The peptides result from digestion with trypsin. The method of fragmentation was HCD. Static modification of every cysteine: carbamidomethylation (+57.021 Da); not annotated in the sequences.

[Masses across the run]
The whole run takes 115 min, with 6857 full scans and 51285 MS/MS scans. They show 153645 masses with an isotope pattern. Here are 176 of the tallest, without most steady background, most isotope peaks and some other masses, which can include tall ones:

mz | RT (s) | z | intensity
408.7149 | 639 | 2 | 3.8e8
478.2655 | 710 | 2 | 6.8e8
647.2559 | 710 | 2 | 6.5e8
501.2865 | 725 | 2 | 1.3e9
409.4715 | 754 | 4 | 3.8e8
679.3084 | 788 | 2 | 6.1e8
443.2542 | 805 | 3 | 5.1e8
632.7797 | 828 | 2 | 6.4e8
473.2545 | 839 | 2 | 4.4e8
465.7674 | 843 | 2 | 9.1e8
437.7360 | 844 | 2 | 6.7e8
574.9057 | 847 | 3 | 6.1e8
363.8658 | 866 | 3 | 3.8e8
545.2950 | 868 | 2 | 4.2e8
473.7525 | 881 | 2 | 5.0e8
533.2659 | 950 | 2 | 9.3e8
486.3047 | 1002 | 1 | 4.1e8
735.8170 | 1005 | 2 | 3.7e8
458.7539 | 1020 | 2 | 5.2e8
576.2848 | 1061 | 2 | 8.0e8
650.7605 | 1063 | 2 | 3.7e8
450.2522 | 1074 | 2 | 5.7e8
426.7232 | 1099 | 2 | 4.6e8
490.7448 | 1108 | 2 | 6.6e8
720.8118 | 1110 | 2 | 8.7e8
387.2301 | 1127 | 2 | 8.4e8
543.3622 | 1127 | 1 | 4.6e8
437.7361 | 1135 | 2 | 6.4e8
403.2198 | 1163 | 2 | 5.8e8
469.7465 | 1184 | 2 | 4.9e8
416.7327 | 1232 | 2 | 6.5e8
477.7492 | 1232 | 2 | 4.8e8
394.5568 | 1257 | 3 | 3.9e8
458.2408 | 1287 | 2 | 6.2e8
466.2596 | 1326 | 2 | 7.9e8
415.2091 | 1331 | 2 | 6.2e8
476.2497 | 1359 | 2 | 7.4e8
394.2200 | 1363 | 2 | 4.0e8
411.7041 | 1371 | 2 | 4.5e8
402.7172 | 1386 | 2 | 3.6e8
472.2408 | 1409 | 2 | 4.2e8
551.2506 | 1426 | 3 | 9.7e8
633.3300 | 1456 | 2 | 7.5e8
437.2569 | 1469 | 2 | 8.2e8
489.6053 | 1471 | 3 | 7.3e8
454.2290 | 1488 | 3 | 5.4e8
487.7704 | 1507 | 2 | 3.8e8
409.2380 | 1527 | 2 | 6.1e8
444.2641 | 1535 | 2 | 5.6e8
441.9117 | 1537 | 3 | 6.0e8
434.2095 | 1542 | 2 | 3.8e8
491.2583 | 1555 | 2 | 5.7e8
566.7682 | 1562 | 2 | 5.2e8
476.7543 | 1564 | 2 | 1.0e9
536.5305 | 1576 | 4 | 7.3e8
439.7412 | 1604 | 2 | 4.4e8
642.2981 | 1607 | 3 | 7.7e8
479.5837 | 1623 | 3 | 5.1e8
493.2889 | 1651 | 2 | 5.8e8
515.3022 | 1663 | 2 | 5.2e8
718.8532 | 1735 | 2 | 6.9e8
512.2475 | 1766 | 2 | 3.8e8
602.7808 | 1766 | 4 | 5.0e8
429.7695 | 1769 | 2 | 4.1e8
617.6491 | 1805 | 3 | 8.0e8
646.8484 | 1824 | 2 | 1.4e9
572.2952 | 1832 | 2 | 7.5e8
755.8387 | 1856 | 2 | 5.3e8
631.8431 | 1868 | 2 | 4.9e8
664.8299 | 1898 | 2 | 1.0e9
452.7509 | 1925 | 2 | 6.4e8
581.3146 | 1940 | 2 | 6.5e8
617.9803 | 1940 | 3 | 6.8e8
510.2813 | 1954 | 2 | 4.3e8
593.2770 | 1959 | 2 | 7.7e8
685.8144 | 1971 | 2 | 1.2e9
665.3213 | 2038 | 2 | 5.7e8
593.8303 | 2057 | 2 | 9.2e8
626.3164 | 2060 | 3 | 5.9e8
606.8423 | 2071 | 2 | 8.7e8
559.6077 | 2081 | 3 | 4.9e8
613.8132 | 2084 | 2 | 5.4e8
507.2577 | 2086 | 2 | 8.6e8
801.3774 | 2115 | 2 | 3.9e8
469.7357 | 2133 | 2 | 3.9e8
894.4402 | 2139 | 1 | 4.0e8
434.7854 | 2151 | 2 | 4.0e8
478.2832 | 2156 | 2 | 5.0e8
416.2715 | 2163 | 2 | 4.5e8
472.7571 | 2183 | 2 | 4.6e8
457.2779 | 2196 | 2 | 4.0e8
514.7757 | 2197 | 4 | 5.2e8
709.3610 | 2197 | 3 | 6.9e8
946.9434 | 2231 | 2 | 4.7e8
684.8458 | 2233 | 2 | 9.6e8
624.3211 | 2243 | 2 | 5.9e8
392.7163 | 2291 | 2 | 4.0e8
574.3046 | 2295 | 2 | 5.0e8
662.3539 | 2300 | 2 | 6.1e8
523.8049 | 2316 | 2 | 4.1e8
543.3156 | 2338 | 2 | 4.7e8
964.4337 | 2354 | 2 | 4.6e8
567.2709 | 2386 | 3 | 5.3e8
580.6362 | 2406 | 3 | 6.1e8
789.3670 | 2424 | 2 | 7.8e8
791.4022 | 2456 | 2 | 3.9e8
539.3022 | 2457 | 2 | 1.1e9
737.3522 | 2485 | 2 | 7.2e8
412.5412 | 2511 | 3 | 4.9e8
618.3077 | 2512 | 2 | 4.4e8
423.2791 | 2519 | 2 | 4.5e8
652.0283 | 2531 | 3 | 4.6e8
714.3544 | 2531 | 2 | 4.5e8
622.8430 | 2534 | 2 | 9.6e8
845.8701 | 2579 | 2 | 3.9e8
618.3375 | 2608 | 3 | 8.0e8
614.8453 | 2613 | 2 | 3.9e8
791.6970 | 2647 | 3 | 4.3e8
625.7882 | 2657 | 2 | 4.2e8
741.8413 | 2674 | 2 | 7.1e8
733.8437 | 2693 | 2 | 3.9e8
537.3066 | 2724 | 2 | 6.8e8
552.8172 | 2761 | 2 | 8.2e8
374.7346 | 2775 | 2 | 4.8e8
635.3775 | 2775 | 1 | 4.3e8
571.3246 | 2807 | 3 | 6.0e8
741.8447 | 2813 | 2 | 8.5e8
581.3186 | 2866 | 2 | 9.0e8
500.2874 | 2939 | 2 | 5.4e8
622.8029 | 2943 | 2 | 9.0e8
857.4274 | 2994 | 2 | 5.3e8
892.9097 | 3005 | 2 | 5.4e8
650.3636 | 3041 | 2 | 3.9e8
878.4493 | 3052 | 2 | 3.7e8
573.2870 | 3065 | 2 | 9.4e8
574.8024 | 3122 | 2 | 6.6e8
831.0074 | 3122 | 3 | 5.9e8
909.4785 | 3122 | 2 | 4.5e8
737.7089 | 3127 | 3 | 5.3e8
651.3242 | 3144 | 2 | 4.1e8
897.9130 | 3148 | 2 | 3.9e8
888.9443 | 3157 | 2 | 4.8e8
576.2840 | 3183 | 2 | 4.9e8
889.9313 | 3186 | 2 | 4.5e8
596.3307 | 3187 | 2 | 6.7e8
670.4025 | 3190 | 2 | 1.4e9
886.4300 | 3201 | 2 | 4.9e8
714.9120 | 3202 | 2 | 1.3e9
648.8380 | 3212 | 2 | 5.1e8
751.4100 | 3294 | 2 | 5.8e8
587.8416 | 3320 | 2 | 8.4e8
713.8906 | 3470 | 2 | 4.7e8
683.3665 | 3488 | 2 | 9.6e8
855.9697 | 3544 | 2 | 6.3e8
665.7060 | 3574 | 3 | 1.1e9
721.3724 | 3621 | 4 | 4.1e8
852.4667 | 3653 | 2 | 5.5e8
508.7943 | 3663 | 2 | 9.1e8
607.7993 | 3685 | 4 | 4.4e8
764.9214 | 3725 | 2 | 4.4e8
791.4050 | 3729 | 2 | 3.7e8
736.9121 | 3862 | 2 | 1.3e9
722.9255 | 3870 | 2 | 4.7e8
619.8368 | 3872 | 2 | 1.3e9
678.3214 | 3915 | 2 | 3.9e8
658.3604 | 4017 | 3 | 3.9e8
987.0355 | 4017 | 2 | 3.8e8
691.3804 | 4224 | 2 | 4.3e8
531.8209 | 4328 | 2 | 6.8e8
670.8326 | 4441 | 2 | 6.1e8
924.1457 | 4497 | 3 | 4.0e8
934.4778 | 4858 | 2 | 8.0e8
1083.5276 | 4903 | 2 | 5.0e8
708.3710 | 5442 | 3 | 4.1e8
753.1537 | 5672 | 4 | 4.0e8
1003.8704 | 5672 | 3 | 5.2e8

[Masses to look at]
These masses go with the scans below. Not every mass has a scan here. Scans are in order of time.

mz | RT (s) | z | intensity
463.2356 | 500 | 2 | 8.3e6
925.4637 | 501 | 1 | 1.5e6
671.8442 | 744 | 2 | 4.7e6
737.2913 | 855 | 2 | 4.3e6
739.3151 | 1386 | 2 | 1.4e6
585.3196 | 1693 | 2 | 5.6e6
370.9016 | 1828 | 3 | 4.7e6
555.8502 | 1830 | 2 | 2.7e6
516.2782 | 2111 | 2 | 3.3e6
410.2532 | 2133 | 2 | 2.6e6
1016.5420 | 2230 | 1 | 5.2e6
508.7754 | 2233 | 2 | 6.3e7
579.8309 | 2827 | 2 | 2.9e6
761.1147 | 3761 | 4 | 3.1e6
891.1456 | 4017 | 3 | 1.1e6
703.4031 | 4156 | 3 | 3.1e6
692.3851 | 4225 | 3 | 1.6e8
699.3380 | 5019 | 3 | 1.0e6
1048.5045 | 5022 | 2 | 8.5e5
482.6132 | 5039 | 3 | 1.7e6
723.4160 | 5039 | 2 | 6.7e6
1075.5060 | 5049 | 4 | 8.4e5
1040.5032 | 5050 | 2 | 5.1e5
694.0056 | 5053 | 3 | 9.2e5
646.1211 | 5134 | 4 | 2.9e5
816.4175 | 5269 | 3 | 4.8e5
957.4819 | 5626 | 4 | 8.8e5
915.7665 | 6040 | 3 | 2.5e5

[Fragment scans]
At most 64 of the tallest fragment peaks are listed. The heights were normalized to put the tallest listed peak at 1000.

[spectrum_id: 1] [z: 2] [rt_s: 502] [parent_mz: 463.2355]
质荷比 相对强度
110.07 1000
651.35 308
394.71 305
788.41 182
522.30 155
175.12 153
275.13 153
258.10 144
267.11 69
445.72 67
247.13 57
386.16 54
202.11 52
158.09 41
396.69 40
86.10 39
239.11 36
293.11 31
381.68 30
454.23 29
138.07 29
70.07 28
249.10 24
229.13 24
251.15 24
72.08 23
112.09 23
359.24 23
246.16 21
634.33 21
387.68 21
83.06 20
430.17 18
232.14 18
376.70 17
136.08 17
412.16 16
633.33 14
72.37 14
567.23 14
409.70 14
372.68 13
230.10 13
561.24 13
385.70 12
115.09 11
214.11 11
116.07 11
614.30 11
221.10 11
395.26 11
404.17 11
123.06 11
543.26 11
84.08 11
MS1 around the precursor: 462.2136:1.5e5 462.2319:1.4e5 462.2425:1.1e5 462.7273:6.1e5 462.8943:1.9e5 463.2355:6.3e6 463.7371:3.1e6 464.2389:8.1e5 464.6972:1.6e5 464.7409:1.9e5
Candidate: HHEYLAR
Reliability: very strong, 99%
Other contenders: none
Annotation: 110.07 -> imm. H, 651.35 -> y5, 394.71 -> y6(2+), 788.41 -> y6, 522.30 -> y4, 175.12 -> y1, 275.13 -> b2, 267.11 -> int. HE, 247.13 -> a2, 386.16 -> b3-H2O, 158.09 -> y1-NH3, 86.10 -> imm. L/I, 239.11 -> int. HE-CO, 293.11 -> int. EY, 454.23 -> prec-H2O(2+), 249.10 -> int. HE-H2O, 229.13 -> y2-NH3, 112.09 -> imm. R-NH3, 359.24 -> y3, 246.16 -> y2, 430.17 -> int. HEY, 136.08 -> imm. Y, 412.16 -> int. HEY-H2O, 633.33 -> y5-H2O, 567.23 -> b4, 385.70 -> y6-H2O(2+), 404.17 -> b3, 543.26 -> int. HEYL

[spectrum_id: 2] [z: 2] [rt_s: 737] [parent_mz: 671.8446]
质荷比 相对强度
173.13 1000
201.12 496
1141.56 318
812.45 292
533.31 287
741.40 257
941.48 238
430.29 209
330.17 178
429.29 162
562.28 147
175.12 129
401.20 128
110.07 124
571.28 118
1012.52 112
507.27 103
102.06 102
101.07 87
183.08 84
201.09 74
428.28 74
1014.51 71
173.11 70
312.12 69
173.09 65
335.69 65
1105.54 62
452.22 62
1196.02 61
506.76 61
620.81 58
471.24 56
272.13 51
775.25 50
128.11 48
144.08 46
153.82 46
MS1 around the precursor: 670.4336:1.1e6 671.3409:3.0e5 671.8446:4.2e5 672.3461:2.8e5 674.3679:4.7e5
Candidate: not identified

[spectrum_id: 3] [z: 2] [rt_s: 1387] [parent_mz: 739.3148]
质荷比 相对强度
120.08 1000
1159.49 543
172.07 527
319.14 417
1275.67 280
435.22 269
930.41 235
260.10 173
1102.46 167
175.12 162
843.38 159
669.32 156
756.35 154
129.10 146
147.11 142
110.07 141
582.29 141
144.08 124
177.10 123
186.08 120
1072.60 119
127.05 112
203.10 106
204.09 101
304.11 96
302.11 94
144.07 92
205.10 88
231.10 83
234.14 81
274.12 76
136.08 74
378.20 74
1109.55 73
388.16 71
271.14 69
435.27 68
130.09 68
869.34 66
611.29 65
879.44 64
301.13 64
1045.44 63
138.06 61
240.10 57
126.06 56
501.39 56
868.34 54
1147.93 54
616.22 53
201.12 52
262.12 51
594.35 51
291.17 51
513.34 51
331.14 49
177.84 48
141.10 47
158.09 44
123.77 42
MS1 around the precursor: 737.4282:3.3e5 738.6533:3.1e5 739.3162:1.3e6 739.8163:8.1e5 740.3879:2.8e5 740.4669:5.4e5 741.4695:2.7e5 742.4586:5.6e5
Candidate: NGFGGDSSSSFGSGSK
Reliability: very strong, 99%
Other contenders: none
Annotation: 120.08 -> imm. F, 1159.49 -> y13, 172.07 -> b2, 319.14 -> b3, 435.22 -> y5, 930.41 -> y10, 1102.46 -> y12, 843.38 -> y9, 669.32 -> y7, 756.35 -> y8, 129.10 -> y1-H2O, 147.11 -> y1, 582.29 -> y6, 144.08 -> a2, 177.10 -> int. GF-CO, 302.11 -> b3-NH3, 205.10 -> int. GF, 234.14 -> y2, 378.20 -> y4, 130.09 -> y1-NH3, 301.13 -> b3-H2O, 1045.44 -> y11, 262.12 -> int. GFG, 291.17 -> y3

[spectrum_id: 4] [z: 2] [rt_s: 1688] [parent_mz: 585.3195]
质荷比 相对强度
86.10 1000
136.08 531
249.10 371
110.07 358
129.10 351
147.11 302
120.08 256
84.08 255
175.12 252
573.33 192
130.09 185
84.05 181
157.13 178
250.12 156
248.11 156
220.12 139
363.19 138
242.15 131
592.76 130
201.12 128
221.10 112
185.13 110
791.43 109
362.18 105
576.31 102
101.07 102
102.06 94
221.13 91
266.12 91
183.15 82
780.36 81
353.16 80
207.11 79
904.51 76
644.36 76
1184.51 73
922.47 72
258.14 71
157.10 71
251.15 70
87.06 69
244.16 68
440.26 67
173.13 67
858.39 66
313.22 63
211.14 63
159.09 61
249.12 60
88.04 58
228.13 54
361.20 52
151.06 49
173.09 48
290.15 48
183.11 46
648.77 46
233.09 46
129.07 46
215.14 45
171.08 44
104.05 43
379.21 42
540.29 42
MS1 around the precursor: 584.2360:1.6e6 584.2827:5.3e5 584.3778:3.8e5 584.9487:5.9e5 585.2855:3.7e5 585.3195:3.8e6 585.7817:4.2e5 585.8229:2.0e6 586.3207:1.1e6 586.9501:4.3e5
Candidate: QHLFAPISEK
Reliability: very strong, 99%
Other contenders: none
Annotation: 86.10 -> imm. L/I, 249.10 -> b2-NH3, 110.07 -> imm. H, 129.10 -> y1-H2O, 147.11 -> y1, 120.08 -> imm. F, 84.08 -> imm. K-NH3, 573.33 -> y5, 130.09 -> y1-NH3, 84.05 -> imm. E-H2O, 248.11 -> b2-H2O, 363.19 -> y3, 201.12 -> int. IS, 791.43 -> y7, 362.18 -> b3-NH3, 576.31 -> prec-H2O(2+), 101.07 -> a1, 102.06 -> imm. E, 266.12 -> b2, 183.15 -> int. PI-CO, 904.51 -> y8, 644.36 -> y6, 258.14 -> y2-H2O, 251.15 -> int. HL, 173.13 -> int. IS-CO, 211.14 -> int. PI, 361.20 -> b3-H2O, 183.11 -> int. IS-H2O, 379.21 -> b3

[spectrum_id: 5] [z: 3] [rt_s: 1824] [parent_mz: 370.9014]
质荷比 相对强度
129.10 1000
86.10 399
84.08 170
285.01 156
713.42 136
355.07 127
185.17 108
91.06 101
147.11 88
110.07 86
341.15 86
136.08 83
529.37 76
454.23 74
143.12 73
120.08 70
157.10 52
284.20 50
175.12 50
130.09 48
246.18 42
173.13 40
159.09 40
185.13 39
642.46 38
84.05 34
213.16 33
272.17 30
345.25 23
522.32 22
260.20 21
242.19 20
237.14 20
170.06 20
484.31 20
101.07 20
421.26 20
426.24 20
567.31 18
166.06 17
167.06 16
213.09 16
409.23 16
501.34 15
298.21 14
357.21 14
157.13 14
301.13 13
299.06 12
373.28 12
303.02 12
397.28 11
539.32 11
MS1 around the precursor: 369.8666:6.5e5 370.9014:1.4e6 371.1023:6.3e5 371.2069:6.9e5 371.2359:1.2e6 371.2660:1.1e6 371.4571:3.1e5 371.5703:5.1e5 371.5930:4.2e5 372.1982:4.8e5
Candidate: GVIKPDQLIK
Reliability: very strong, 99%
Other contenders: none
Annotation: 129.10 -> a2, 86.10 -> imm. L/I, 84.08 -> imm. K-NH3, 713.42 -> y6, 185.17 -> int. VI-CO, 147.11 -> y1, 341.15 -> int. PDQ, 454.23 -> int. PDQL, 157.10 -> b2, 130.09 -> y1-NH3, 84.05 -> imm. Q-NH3, 213.16 -> int. VI, 260.20 -> y2, 242.19 -> a3, 484.31 -> y4-NH3, 101.07 -> imm. Q, 421.26 -> y7(2+), 567.31 -> int. PDQLI, 213.09 -> int. PD, 501.34 -> y4, 357.21 -> y6(2+), 373.28 -> y3

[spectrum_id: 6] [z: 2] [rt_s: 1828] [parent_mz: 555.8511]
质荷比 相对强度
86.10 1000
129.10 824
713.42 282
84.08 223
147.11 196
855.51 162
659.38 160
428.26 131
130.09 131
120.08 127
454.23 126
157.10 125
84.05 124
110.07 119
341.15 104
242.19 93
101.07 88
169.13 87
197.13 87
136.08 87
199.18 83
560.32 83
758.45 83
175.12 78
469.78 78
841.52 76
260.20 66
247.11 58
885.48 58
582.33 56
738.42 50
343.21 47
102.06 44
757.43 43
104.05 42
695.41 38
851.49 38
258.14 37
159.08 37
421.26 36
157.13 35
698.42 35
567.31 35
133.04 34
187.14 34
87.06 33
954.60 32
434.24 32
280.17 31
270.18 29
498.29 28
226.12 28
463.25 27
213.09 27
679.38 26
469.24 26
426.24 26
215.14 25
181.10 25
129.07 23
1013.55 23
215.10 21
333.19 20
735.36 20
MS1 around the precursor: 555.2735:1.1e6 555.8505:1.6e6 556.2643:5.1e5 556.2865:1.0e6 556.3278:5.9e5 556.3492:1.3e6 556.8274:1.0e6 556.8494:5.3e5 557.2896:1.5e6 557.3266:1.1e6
Same neutral mass as scan 5, in a different charge state and at about the same time. Shared peaks include that scan's b2, y1, y2, y6 and y7(2+).
Candidate: GVIKPDQLIK
Reliability: very strong, 99%
Other contenders: none
Annotation: 86.10 -> imm. L/I, 129.10 -> a2, 713.42 -> y6, 84.08 -> imm. K-NH3, 147.11 -> y1, 130.09 -> y1-NH3, 454.23 -> int. PDQL, 157.10 -> b2, 84.05 -> imm. Q-NH3, 341.15 -> int. PDQ, 242.19 -> a3, 101.07 -> imm. Q, 841.52 -> y7, 260.20 -> y2, 738.42 -> b7, 695.41 -> y6-H2O, 851.49 -> b8, 421.26 -> y7(2+), 567.31 -> int. PDQLI, 954.60 -> y8, 270.18 -> b3, 213.09 -> int. PD, 469.24 -> int. KPDQ
Likely interfering peptide: VGTPVVNIASR, 2+, precursor 556.82. Ions: 175.12 -> y1, 258.14 -> b3, 333.19 -> y3, 560.32 -> y5, 659.38 -> y6, 758.45 -> y7, 855.51 -> y8

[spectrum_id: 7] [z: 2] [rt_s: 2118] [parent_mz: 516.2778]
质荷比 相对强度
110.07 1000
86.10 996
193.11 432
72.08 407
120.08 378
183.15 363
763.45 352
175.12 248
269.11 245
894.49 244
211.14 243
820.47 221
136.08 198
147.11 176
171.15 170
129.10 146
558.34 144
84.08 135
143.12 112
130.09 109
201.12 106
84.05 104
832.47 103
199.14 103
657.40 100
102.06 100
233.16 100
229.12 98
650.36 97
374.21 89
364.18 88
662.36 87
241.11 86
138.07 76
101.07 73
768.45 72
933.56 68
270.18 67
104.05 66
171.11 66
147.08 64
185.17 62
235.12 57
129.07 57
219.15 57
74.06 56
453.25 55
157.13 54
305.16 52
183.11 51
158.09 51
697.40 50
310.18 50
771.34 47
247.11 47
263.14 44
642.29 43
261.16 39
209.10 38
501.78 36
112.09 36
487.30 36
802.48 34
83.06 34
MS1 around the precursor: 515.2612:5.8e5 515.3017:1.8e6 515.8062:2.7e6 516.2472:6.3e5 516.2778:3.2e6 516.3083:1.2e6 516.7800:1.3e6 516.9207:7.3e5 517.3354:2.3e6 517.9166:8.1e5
Candidate: HMLNTLFR
Reliability: very strong, 98%
Other contenders: none
Annotation: 110.07 -> imm. H, 86.10 -> imm. L/I, 120.08 -> imm. F, 763.45 -> y6, 175.12 -> y1, 269.11 -> b2, 894.49 -> y7, 233.16 -> int. LF-CO, 650.36 -> y5, 364.18 -> b3-H2O, 241.11 -> a2, 104.05 -> imm. M, 74.06 -> imm. T, 305.16 -> y2-NH3, 158.09 -> y1-NH3, 261.16 -> int. LF, 112.09 -> imm. R-NH3

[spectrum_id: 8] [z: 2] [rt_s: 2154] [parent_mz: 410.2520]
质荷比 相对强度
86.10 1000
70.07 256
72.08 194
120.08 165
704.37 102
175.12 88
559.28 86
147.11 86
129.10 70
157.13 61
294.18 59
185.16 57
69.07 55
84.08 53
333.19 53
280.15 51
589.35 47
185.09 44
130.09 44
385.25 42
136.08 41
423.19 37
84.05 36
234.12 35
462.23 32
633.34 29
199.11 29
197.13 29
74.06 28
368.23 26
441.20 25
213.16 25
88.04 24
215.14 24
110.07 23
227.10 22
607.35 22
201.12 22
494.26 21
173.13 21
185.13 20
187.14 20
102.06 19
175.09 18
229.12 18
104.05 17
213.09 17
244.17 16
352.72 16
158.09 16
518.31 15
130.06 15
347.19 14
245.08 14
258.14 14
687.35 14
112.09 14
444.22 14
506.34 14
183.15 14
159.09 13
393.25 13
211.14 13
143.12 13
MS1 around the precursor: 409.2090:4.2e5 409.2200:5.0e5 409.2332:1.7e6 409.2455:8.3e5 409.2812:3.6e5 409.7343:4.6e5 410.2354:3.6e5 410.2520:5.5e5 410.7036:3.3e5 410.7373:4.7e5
Candidate: VLIFAEK
Reliability: strong, 95%
Other contenders: none
Annotation: 86.10 -> imm. L/I, 72.08 -> imm. V, 120.08 -> imm. F, 147.11 -> y1, 129.10 -> y1-H2O, 185.16 -> a2, 84.08 -> imm. K-NH3, 130.09 -> y1-NH3, 84.05 -> imm. E-H2O, 213.16 -> b2, 607.35 -> y5, 494.26 -> y4, 102.06 -> imm. E, 347.19 -> y3, 258.14 -> y2-H2O

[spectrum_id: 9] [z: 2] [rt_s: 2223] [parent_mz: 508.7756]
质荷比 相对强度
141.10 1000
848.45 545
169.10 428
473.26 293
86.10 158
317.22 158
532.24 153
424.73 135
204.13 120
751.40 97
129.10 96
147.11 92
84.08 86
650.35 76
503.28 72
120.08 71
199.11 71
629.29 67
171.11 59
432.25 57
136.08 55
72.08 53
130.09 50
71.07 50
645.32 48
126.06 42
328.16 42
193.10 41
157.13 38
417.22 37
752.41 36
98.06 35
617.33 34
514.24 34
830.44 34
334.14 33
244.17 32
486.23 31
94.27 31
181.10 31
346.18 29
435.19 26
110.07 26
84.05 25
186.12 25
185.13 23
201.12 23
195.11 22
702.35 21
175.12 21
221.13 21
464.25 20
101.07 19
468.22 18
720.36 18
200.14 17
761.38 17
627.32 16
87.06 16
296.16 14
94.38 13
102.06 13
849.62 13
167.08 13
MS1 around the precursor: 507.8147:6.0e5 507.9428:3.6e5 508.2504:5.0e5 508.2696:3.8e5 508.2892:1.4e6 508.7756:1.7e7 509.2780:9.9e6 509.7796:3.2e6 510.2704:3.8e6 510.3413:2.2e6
Candidate: APPTFADLGK
Reliability: very strong, 99%
Other contenders: none
Annotation: 141.10 -> a2, 848.45 -> y8, 169.10 -> b2, 473.26 -> y9(2+), 86.10 -> imm. L/I, 317.22 -> y3, 532.24 -> int. PTFAD, 424.73 -> y8(2+), 204.13 -> y2, 751.40 -> y7, 129.10 -> y1-H2O, 147.11 -> y1, 84.08 -> imm. K-NH3, 650.35 -> y6, 503.28 -> y5, 120.08 -> imm. F, 199.11 -> int. PT, 629.29 -> int. PPTFAD, 171.11 -> int. LG, 432.25 -> y4, 130.09 -> y1-NH3, 645.32 -> int. PTFADL, 328.16 -> int. PTF-H2O, 830.44 -> y8-H2O, 334.14 -> int. FAD, 181.10 -> int. PT-H2O, 346.18 -> int. PTF, 435.19 -> int. TFAD, 186.12 -> y2-H2O, 195.11 -> int. PP, 464.25 -> y9-H2O(2+), 296.16 -> int. PPT

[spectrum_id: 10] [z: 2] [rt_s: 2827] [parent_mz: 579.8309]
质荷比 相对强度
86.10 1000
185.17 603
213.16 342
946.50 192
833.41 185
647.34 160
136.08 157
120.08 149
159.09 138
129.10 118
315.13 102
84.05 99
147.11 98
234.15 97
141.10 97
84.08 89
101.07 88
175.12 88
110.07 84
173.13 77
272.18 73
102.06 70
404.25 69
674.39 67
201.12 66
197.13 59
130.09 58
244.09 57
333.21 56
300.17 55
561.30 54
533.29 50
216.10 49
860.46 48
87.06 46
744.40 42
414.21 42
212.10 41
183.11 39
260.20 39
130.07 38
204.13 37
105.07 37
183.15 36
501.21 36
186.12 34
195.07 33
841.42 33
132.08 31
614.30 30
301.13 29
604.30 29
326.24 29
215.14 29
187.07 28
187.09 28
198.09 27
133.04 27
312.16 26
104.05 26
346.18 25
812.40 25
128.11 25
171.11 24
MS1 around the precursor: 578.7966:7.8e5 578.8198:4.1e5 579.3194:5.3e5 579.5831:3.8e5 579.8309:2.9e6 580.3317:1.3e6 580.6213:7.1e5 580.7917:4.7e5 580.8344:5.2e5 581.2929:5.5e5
Candidate: LVLWNEAVSK
Reliability: very strong, 99%
Other contenders: none
Annotation: 86.10 -> imm. L/I, 185.17 -> a2, 213.16 -> b2, 946.50 -> y8, 833.41 -> y7, 647.34 -> y6, 159.09 -> imm. W, 129.10 -> y1-H2O, 315.13 -> int. NEA, 84.05 -> imm. E-H2O, 147.11 -> y1, 234.15 -> y2, 84.08 -> imm. K-NH3, 272.18 -> int. LW-CO, 102.06 -> imm. E, 404.25 -> y4, 130.09 -> y1-NH3, 244.09 -> int. NE, 333.21 -> y3, 300.17 -> int. LW, 533.29 -> y5, 216.10 -> int. NE-CO, 87.06 -> imm. N, 501.21 -> int. WNEA, 301.13 -> int. WN, 326.24 -> b3, 171.11 -> int. AV

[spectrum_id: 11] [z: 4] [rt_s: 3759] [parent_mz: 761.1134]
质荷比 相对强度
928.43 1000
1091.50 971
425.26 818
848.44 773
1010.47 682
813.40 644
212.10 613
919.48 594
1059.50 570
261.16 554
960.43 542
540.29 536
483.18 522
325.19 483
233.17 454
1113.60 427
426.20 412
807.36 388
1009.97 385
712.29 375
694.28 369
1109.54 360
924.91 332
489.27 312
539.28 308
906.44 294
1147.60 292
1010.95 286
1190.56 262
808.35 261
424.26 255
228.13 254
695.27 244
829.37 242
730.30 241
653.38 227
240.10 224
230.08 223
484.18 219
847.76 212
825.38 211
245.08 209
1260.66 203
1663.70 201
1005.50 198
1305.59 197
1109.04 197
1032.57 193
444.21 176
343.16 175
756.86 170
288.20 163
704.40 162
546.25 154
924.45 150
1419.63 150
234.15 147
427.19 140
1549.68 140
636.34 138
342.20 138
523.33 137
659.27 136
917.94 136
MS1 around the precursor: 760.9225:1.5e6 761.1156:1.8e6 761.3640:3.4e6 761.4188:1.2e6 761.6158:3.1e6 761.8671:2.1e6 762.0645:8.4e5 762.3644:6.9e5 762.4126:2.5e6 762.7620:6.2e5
Candidate: QGAEDPNLVVVAGKDENDVYDCIDHLR
Reliability: very strong, 99%
Other contenders: none
Annotation: 928.43 -> y7, 1091.50 -> y8, 425.26 -> y3, 1010.47 -> y17(2+) M+1, 813.40 -> y6, 212.10 -> int. PN, 1059.50 -> y18(2+), 960.43 -> y16(2+), 540.29 -> y4, 483.18 -> b5-H2O, 325.19 -> int. PNL, 807.36 -> b8-H2O, 1009.97 -> y17(2+), 712.29 -> b7, 694.28 -> b7-H2O, 1109.54 -> y19(2+) M+1, 924.91 -> y15(2+), 906.44 -> b9-H2O, 1190.56 -> y9, 808.35 -> b8-NH3, 424.26 -> int. PNLV, 228.13 -> int. NL, 695.27 -> b7-NH3, 653.38 -> y5, 240.10 -> b3-NH3, 230.08 -> int. ND, 847.76 -> y22(3+), 825.38 -> b8, 245.08 -> int. ED, 1663.70 -> y13, 1005.50 -> b10-H2O, 1305.59 -> y10, 1109.04 -> y19(2+), 756.86 -> prec-NH3(4+), 288.20 -> y2, 546.25 -> y8(2+), 924.45 -> b9, 1419.63 -> y11, 636.34 -> y5-NH3, 523.33 -> int. PNLVV
Likely interfering peptide: FLIDLASGGTAAAVSK, 2+, precursor 760.92. Ions: 234.15 -> y2, 261.16 -> b2, 489.27 -> b4, 704.40 -> y8, 848.44 -> y10, 919.48 -> y11, 1032.57 -> y12, 1147.60 -> y13

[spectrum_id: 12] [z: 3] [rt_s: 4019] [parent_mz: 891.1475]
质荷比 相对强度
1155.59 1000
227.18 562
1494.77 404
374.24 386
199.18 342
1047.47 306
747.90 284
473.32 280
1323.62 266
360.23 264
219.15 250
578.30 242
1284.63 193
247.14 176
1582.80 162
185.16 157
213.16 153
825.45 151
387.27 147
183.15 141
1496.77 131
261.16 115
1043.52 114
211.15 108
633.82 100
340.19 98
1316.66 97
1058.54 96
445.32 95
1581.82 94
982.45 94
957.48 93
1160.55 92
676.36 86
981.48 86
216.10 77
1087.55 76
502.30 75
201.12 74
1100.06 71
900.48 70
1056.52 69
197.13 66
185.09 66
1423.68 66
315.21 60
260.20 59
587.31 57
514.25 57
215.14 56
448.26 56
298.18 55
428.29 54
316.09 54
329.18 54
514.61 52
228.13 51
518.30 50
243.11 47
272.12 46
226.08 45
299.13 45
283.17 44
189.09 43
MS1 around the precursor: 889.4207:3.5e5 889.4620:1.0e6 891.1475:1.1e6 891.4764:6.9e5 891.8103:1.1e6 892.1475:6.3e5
Candidate: IIFVLSQTTSSPIEPTGNHFDVLR
Reliability: very strong, 99%
Other contenders: none
Annotation: 1155.59 -> y10, 227.18 -> b2, 1494.77 -> y13, 374.24 -> b3, 199.18 -> a2, 747.90 -> y13(2+), 473.32 -> b4, 360.23 -> int. IFV, 219.15 -> int. FV-CO, 578.30 -> y10(2+), 1284.63 -> y11, 247.14 -> int. FV, 185.16 -> int. VL-CO, 213.16 -> int. VL, 387.27 -> y3, 183.15 -> int. PI-CO, 261.16 -> int. IF, 1043.52 -> y19(2+), 211.15 -> int. PI, 633.82 -> y11-H2O(2+), 340.19 -> int. PIE, 1058.54 -> y9, 445.32 -> a4, 1581.82 -> y14, 957.48 -> y8, 216.10 -> int. SQ, 502.30 -> y4, 201.12 -> int. LS, 1100.06 -> y20(2+), 900.48 -> y7, 185.09 -> int. SP, 298.18 -> int. SPI, 329.18 -> int. LSQ, 272.12 -> int. SSP, 189.09 -> int. TS

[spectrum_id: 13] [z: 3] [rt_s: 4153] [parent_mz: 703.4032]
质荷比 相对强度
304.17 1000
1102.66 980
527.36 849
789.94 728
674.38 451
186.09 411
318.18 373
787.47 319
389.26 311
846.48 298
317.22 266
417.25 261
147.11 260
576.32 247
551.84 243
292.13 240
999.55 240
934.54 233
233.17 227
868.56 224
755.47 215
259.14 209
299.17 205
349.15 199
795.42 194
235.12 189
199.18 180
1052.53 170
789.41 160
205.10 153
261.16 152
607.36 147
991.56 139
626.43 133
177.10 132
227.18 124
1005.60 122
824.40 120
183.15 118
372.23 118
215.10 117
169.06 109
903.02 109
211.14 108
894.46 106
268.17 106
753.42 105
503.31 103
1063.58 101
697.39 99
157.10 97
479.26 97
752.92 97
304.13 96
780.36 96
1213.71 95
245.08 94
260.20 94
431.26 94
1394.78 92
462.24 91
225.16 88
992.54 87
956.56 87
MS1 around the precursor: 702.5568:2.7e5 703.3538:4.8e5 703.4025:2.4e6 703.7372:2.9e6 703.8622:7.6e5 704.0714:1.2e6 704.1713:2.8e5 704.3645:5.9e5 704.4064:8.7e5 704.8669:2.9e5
Candidate: VGFLIGQYQPHLEVPLGIK
Reliability: very strong, 99%
Other contenders: none
Annotation: 304.17 -> b3, 1102.66 -> y10, 527.36 -> y5, 789.94 -> y14(2+), 186.09 -> int. GQ, 318.18 -> int. GFL, 389.26 -> a4, 846.48 -> y15(2+), 317.22 -> y3, 417.25 -> b4, 147.11 -> y1, 576.32 -> int. PHLEV, 551.84 -> y10(2+), 292.13 -> int. QY, 233.17 -> int. FL-CO, 868.56 -> y8, 755.47 -> y7, 299.17 -> int. IGQ, 349.15 -> int. GQY, 235.12 -> int. PH, 199.18 -> int. LI-CO, 205.10 -> int. GF, 261.16 -> int. FL, 626.43 -> y6, 177.10 -> int. GF-CO, 227.18 -> int. LI, 183.15 -> int. PL-CO, 903.02 -> y16(2+), 211.14 -> int. PL, 268.17 -> int. PLG, 753.42 -> y13-NH3(2+) M+1, 503.31 -> y9(2+), 697.39 -> y12(2+), 157.10 -> b2, 479.26 -> int. HLEV, 752.92 -> y13-NH3(2+), 260.20 -> y2, 431.26 -> int. GFLI
Likely interfering peptide: VDEEFISEIIGR, 2+, precursor 703.86. Ions: 215.10 -> b2, 674.38 -> y6, 787.47 -> y7, 934.54 -> y8, 1063.58 -> y9

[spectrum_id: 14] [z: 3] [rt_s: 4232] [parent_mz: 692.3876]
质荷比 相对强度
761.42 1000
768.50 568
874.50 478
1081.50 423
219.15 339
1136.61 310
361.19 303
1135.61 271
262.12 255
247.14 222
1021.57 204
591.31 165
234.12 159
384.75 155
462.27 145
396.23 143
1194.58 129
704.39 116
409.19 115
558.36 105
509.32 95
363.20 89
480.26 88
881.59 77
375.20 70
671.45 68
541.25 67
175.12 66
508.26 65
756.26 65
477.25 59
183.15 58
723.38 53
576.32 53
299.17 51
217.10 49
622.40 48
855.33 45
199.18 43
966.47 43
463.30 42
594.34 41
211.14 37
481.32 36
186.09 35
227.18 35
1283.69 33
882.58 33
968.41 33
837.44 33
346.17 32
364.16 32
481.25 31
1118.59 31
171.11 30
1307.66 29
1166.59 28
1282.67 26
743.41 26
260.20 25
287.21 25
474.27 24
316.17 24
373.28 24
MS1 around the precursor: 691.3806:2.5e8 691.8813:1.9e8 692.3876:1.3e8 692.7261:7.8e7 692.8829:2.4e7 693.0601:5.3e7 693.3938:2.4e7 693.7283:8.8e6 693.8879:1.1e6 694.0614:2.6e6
Candidate: ILVHMENEDILPLGQILK
Reliability: strong, 90%
Other contenders: none
Annotation: 768.50 -> y7, 1081.50 -> b9, 384.75 -> y7(2+), 396.23 -> int. PLGQ, 1194.58 -> b10, 558.36 -> y5, 881.59 -> y8, 671.45 -> y6, 541.25 -> b9(2+), 723.38 -> b6, 299.17 -> int. LGQ, 622.40 -> int. PLGQIL, 199.18 -> a2, 966.47 -> b8, 463.30 -> b4, 594.34 -> b5, 227.18 -> b2, 837.44 -> b7, 1307.66 -> b11, 1166.59 -> a10, 260.20 -> y2, 373.28 -> y3

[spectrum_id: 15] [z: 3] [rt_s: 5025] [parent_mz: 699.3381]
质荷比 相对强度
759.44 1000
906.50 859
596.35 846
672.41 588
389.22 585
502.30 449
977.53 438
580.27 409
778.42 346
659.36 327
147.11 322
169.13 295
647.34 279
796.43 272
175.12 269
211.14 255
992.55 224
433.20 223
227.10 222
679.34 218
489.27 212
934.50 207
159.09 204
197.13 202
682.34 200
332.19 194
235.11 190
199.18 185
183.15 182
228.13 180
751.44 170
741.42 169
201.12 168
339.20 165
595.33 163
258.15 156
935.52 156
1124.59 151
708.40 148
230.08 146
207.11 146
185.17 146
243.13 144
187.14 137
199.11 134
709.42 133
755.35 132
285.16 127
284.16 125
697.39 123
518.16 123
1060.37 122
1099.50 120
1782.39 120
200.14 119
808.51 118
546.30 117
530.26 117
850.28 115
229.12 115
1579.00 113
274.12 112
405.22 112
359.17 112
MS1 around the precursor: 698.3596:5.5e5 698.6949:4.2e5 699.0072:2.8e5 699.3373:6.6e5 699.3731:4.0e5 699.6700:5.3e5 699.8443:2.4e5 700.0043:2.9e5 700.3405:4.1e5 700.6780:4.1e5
Candidate: DNQCMSGGLGGLFSGLLGGQK
Reliability: very strong, 99%
Other contenders: none
Annotation: 759.44 -> y8, 906.50 -> y9, 672.41 -> y7, 389.22 -> y4, 502.30 -> y5, 147.11 -> y1, 332.19 -> y3, 228.13 -> int. GGL, 741.42 -> y8-H2O, 258.15 -> y2-NH3, 230.08 -> b2, 285.16 -> int. GGLG, 518.16 -> b4, 1060.37 -> b11-NH3, 850.28 -> b8, 405.22 -> int. GLFS
Likely interfering peptide: GMAMNLDVDNVGVVVFGNDK, 3+, precursor 698.67. Ions: 433.20 -> y4, 580.27 -> y5, 679.34 -> y6, 778.42 -> y7, 934.50 -> y9

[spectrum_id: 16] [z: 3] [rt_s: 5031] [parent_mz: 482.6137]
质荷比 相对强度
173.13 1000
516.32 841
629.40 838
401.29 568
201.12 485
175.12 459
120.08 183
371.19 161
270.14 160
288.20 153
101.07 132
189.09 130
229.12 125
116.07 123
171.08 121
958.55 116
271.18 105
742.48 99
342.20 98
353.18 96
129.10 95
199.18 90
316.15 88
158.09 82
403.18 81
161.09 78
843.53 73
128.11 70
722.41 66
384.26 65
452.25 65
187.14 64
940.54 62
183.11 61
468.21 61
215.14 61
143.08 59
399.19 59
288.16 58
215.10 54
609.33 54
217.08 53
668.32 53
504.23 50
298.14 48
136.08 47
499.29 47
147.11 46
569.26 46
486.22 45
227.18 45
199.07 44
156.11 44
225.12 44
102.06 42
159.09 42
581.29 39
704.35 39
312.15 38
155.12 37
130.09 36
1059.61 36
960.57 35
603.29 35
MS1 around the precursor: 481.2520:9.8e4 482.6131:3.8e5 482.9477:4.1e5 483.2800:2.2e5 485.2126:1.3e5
Candidate: TVSTVDTLLDLLR
Reliability: very strong, 99%
Other contenders: none
Annotation: 173.13 -> a2, 516.32 -> y4, 629.40 -> y5, 401.29 -> y3, 201.12 -> b2, 175.12 -> y1, 371.19 -> b4-H2O, 270.14 -> b3-H2O, 288.20 -> y2, 189.09 -> int. ST, 229.12 -> int. LD, 171.08 -> int. ST-H2O, 958.55 -> y8, 271.18 -> y2-NH3, 742.48 -> y6, 342.20 -> int. LLD, 199.18 -> int. LL-CO, 316.15 -> int. TVD, 158.09 -> y1-NH3, 403.18 -> int. STVD, 161.09 -> int. ST-CO, 843.53 -> y7, 384.26 -> y3-NH3, 187.14 -> int. TL-CO, 940.54 -> y8-H2O, 183.11 -> b2-H2O, 215.14 -> int. TL, 288.16 -> b3, 215.10 -> int. VD, 217.08 -> int. DT, 298.14 -> int. TVD-H2O, 499.29 -> y4-NH3, 227.18 -> int. LL, 199.07 -> int. DT-H2O, 704.35 -> b7, 603.29 -> b6

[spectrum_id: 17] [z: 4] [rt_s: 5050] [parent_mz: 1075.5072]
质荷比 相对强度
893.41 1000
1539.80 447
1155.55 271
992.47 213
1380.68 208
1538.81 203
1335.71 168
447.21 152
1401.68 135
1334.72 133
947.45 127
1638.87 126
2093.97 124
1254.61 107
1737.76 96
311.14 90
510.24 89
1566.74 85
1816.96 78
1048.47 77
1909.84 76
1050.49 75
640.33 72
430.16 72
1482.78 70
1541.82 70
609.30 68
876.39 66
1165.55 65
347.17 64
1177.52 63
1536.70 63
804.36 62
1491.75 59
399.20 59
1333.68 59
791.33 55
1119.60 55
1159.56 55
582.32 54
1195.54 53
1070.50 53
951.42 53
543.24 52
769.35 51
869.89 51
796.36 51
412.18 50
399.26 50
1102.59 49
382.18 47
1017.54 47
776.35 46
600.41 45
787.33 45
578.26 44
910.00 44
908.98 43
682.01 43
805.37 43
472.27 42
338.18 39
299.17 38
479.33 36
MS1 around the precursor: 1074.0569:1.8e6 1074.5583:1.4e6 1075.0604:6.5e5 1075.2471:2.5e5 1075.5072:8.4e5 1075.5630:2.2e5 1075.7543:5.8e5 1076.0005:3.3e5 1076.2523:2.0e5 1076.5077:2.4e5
Candidate: NADELFTRPDFSAASDIGWPDSFNSGVFVYVPNNETYR picked at isotope +1
Reliability: strong, 85%
Other contenders: none
Annotation: 893.41 -> y7, 1155.55 -> y9, 992.47 -> y8, 447.21 -> y7(2+), 1401.68 -> y11, 947.45 -> b8, 2093.97 -> b19, 1254.61 -> y10, 1737.76 -> b16, 430.16 -> b4, 876.39 -> y7-NH3, 543.24 -> b5, 796.36 -> y6, 578.26 -> y9(2+), 338.18 -> y2

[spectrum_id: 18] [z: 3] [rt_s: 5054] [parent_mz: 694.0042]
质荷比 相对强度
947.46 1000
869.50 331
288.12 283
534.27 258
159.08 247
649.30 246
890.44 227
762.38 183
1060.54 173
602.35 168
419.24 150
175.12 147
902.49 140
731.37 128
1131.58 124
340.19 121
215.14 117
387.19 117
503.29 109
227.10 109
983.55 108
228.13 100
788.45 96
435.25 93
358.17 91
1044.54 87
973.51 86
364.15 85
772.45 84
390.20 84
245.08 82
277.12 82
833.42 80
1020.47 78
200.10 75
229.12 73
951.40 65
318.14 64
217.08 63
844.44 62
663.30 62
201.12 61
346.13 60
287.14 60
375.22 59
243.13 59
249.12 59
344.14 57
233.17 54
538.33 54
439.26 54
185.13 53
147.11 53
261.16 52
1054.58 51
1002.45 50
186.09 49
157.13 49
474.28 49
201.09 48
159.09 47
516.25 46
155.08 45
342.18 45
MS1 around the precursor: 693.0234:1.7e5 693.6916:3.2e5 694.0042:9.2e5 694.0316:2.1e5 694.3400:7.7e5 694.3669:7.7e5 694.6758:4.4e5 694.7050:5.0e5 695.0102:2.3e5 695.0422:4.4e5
Candidate: SAEVFESAQAIGGALDDLMR
Reliability: very strong, 99%
Other contenders: none
Annotation: 947.46 -> y9, 288.12 -> b3, 534.27 -> y4, 159.08 -> b2, 649.30 -> y5, 890.44 -> y8, 762.38 -> y6, 1060.54 -> y10, 419.24 -> y3, 175.12 -> y1, 1131.58 -> y11, 387.19 -> b4, 228.13 -> int. IGG, 364.15 -> int. FES, 277.12 -> int. FE, 833.42 -> y7, 1020.47 -> b10, 200.10 -> int. AQ, 229.12 -> int. EV, 217.08 -> int. ES, 663.30 -> b6, 201.12 -> int. EV-CO, 287.14 -> int. SAQ, 249.12 -> int. FE-CO, 344.14 -> int. LDD, 185.13 -> int. AI, 1002.45 -> b10-H2O, 186.09 -> int. GGA, 157.13 -> int. AI-CO, 201.09 -> int. AE, 516.25 -> b5-H2O
Likely interfering peptide: EDLPEIVVMANPGLQIWR, 3+, precursor 694.04. Ions: 245.08 -> b2, 474.28 -> y3, 772.45 -> y6, 869.50 -> y7, 983.55 -> y8, 1054.58 -> y9

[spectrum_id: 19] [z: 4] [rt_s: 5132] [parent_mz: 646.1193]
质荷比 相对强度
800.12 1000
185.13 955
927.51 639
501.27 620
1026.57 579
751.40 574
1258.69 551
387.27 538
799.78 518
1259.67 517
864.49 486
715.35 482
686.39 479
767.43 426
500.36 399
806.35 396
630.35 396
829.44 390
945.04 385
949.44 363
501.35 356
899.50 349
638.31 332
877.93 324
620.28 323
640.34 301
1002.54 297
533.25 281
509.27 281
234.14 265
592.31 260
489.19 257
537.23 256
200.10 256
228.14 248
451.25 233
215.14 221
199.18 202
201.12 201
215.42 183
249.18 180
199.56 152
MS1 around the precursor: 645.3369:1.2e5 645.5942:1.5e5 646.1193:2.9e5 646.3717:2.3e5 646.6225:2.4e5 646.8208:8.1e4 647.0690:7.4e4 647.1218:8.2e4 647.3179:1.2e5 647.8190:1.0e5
Candidate: AIAQFRPDLVVITGVHLLEFQSK
Reliability: strong, 90%
Other contenders: none
Annotation: 800.12 -> y21(3+) M+1, 185.13 -> b2, 501.27 -> y8(2+), 751.40 -> y6, 1258.69 -> y11, 799.78 -> y21(3+), 864.49 -> y7, 686.39 -> y12(2+), 767.43 -> b7-NH3, 899.50 -> y16(2+), 638.31 -> y5, 509.27 -> y4, 234.14 -> y2

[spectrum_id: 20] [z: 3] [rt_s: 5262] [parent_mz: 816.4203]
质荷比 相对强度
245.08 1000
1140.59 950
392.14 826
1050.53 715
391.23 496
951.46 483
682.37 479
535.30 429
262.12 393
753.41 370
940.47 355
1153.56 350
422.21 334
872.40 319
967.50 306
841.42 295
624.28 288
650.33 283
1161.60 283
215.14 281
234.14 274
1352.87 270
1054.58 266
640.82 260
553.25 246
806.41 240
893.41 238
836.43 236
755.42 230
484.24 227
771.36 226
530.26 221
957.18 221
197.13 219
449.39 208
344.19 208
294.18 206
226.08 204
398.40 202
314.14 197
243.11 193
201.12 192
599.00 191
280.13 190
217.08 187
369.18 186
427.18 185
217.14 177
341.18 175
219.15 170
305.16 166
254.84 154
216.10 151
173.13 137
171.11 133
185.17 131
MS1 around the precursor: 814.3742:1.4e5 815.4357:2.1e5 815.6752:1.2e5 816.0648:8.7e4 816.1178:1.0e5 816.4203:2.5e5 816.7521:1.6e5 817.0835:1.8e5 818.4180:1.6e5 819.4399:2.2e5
Candidate: QSAVEQQTLANQVVDLVAMGMSK
Reliability: strong, 90%
Other contenders: none
Annotation: 1050.53 -> y10, 951.46 -> y9, 422.21 -> y4, 872.40 -> b8, 624.28 -> y6, 234.14 -> y2, 553.25 -> y5, 836.43 -> y8, 771.36 -> b7, 314.14 -> int. ANQ, 369.18 -> b4-NH3, 216.10 -> b2

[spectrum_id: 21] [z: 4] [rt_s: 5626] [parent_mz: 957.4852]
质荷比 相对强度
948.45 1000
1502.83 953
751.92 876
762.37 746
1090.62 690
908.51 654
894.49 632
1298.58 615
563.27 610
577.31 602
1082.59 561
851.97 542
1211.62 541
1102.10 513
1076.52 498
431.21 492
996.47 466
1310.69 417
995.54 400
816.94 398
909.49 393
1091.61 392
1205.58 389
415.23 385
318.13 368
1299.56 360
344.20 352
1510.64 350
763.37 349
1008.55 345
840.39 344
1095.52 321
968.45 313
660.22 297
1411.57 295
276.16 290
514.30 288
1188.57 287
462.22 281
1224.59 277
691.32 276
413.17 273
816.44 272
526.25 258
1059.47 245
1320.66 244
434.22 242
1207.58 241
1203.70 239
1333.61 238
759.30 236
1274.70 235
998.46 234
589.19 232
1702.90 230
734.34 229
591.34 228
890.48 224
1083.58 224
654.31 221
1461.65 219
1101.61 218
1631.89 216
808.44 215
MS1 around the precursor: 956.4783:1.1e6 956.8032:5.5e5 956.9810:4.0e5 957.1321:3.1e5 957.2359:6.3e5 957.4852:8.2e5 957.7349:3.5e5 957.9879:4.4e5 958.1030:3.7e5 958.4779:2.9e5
Candidate: YEGSLTTPDCSEAVIWTVLAEPMAISSHQLHLLR picked at isotope +2
Reliability: strong, 90%
Other contenders: none
Annotation: 1502.83 -> y13, 751.92 -> y13(2+), 1090.62 -> y9, 908.51 -> y16(2+), 851.97 -> y15(2+), 816.94 -> y14(2+) M+1, 1510.64 -> b14, 1008.55 -> y18(2+), 1411.57 -> b13, 816.44 -> y14(2+), 1203.70 -> y10, 589.19 -> int. PDCSE, 1702.90 -> y15, 734.34 -> b7-H2O, 1101.61 -> y19(2+), 1631.89 -> y14

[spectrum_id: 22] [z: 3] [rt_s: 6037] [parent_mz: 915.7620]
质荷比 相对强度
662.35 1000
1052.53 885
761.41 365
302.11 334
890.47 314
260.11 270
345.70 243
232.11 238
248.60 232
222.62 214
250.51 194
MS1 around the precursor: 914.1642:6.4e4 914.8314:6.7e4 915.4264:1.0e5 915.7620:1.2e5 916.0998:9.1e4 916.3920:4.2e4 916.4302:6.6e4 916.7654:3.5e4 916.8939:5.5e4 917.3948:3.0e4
Candidate: CVLNWFGDWSEN[Deamidated]ALYQVGSELTR
Reliability: very weak, 25%
Other contenders: CVLN[Deamidated]WFGDWSENALYQVGSELTR (very weak, 25%)
Annotation (best match): 662.35 -> y6, 1052.53 -> y9, 761.41 -> y7, 302.11 -> int. DW, 260.11 -> b2, 232.11 -> a2

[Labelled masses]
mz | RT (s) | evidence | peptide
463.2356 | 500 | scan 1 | HHEYLAR
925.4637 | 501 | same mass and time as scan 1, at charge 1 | HHEYLAR
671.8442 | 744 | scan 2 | unknown
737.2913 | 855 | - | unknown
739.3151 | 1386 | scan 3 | NGFGGDSSSSFGSGSK
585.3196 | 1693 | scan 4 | QHLFAPISEK
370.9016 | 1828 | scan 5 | GVIKPDQLIK
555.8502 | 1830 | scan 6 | GVIKPDQLIK
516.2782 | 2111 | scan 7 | HMLNTLFR
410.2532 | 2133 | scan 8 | VLIFAEK
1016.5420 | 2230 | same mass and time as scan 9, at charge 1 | APPTFADLGK
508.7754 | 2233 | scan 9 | APPTFADLGK
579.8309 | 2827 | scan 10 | LVLWNEAVSK
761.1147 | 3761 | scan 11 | QGAEDPNLVVVAGKDENDVYDCIDHLR
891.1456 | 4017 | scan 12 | IIFVLSQTTSSPIEPTGNHFDVLR
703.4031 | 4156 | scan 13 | VGFLIGQYQPHLEVPLGIK
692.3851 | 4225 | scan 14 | ILVHMENEDILPLGQILK
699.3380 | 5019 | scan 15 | DNQCMSGGLGGLFSGLLGGQK
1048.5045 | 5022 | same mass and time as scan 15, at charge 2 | DNQCMSGGLGGLFSGLLGGQK
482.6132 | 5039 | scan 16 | TVSTVDTLLDLLR
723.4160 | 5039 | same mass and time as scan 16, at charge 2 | TVSTVDTLLDLLR
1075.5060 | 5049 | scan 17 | NADELFTRPDFSAASDIGWPDSFNSGVFVYVPNNETYR picked at isotope +1
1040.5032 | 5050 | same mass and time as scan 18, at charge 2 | SAEVFESAQAIGGALDDLMR
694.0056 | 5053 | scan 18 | SAEVFESAQAIGGALDDLMR
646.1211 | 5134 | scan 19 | AIAQFRPDLVVITGVHLLEFQSK
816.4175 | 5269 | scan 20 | QSAVEQQTLANQVVDLVAMGMSK
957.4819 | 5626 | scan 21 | YEGSLTTPDCSEAVIWTVLAEPMAISSHQLHLLR picked at isotope +2
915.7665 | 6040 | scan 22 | CVLNWFGDWSEN[Deamidated]ALYQVGSELTR (only a guess)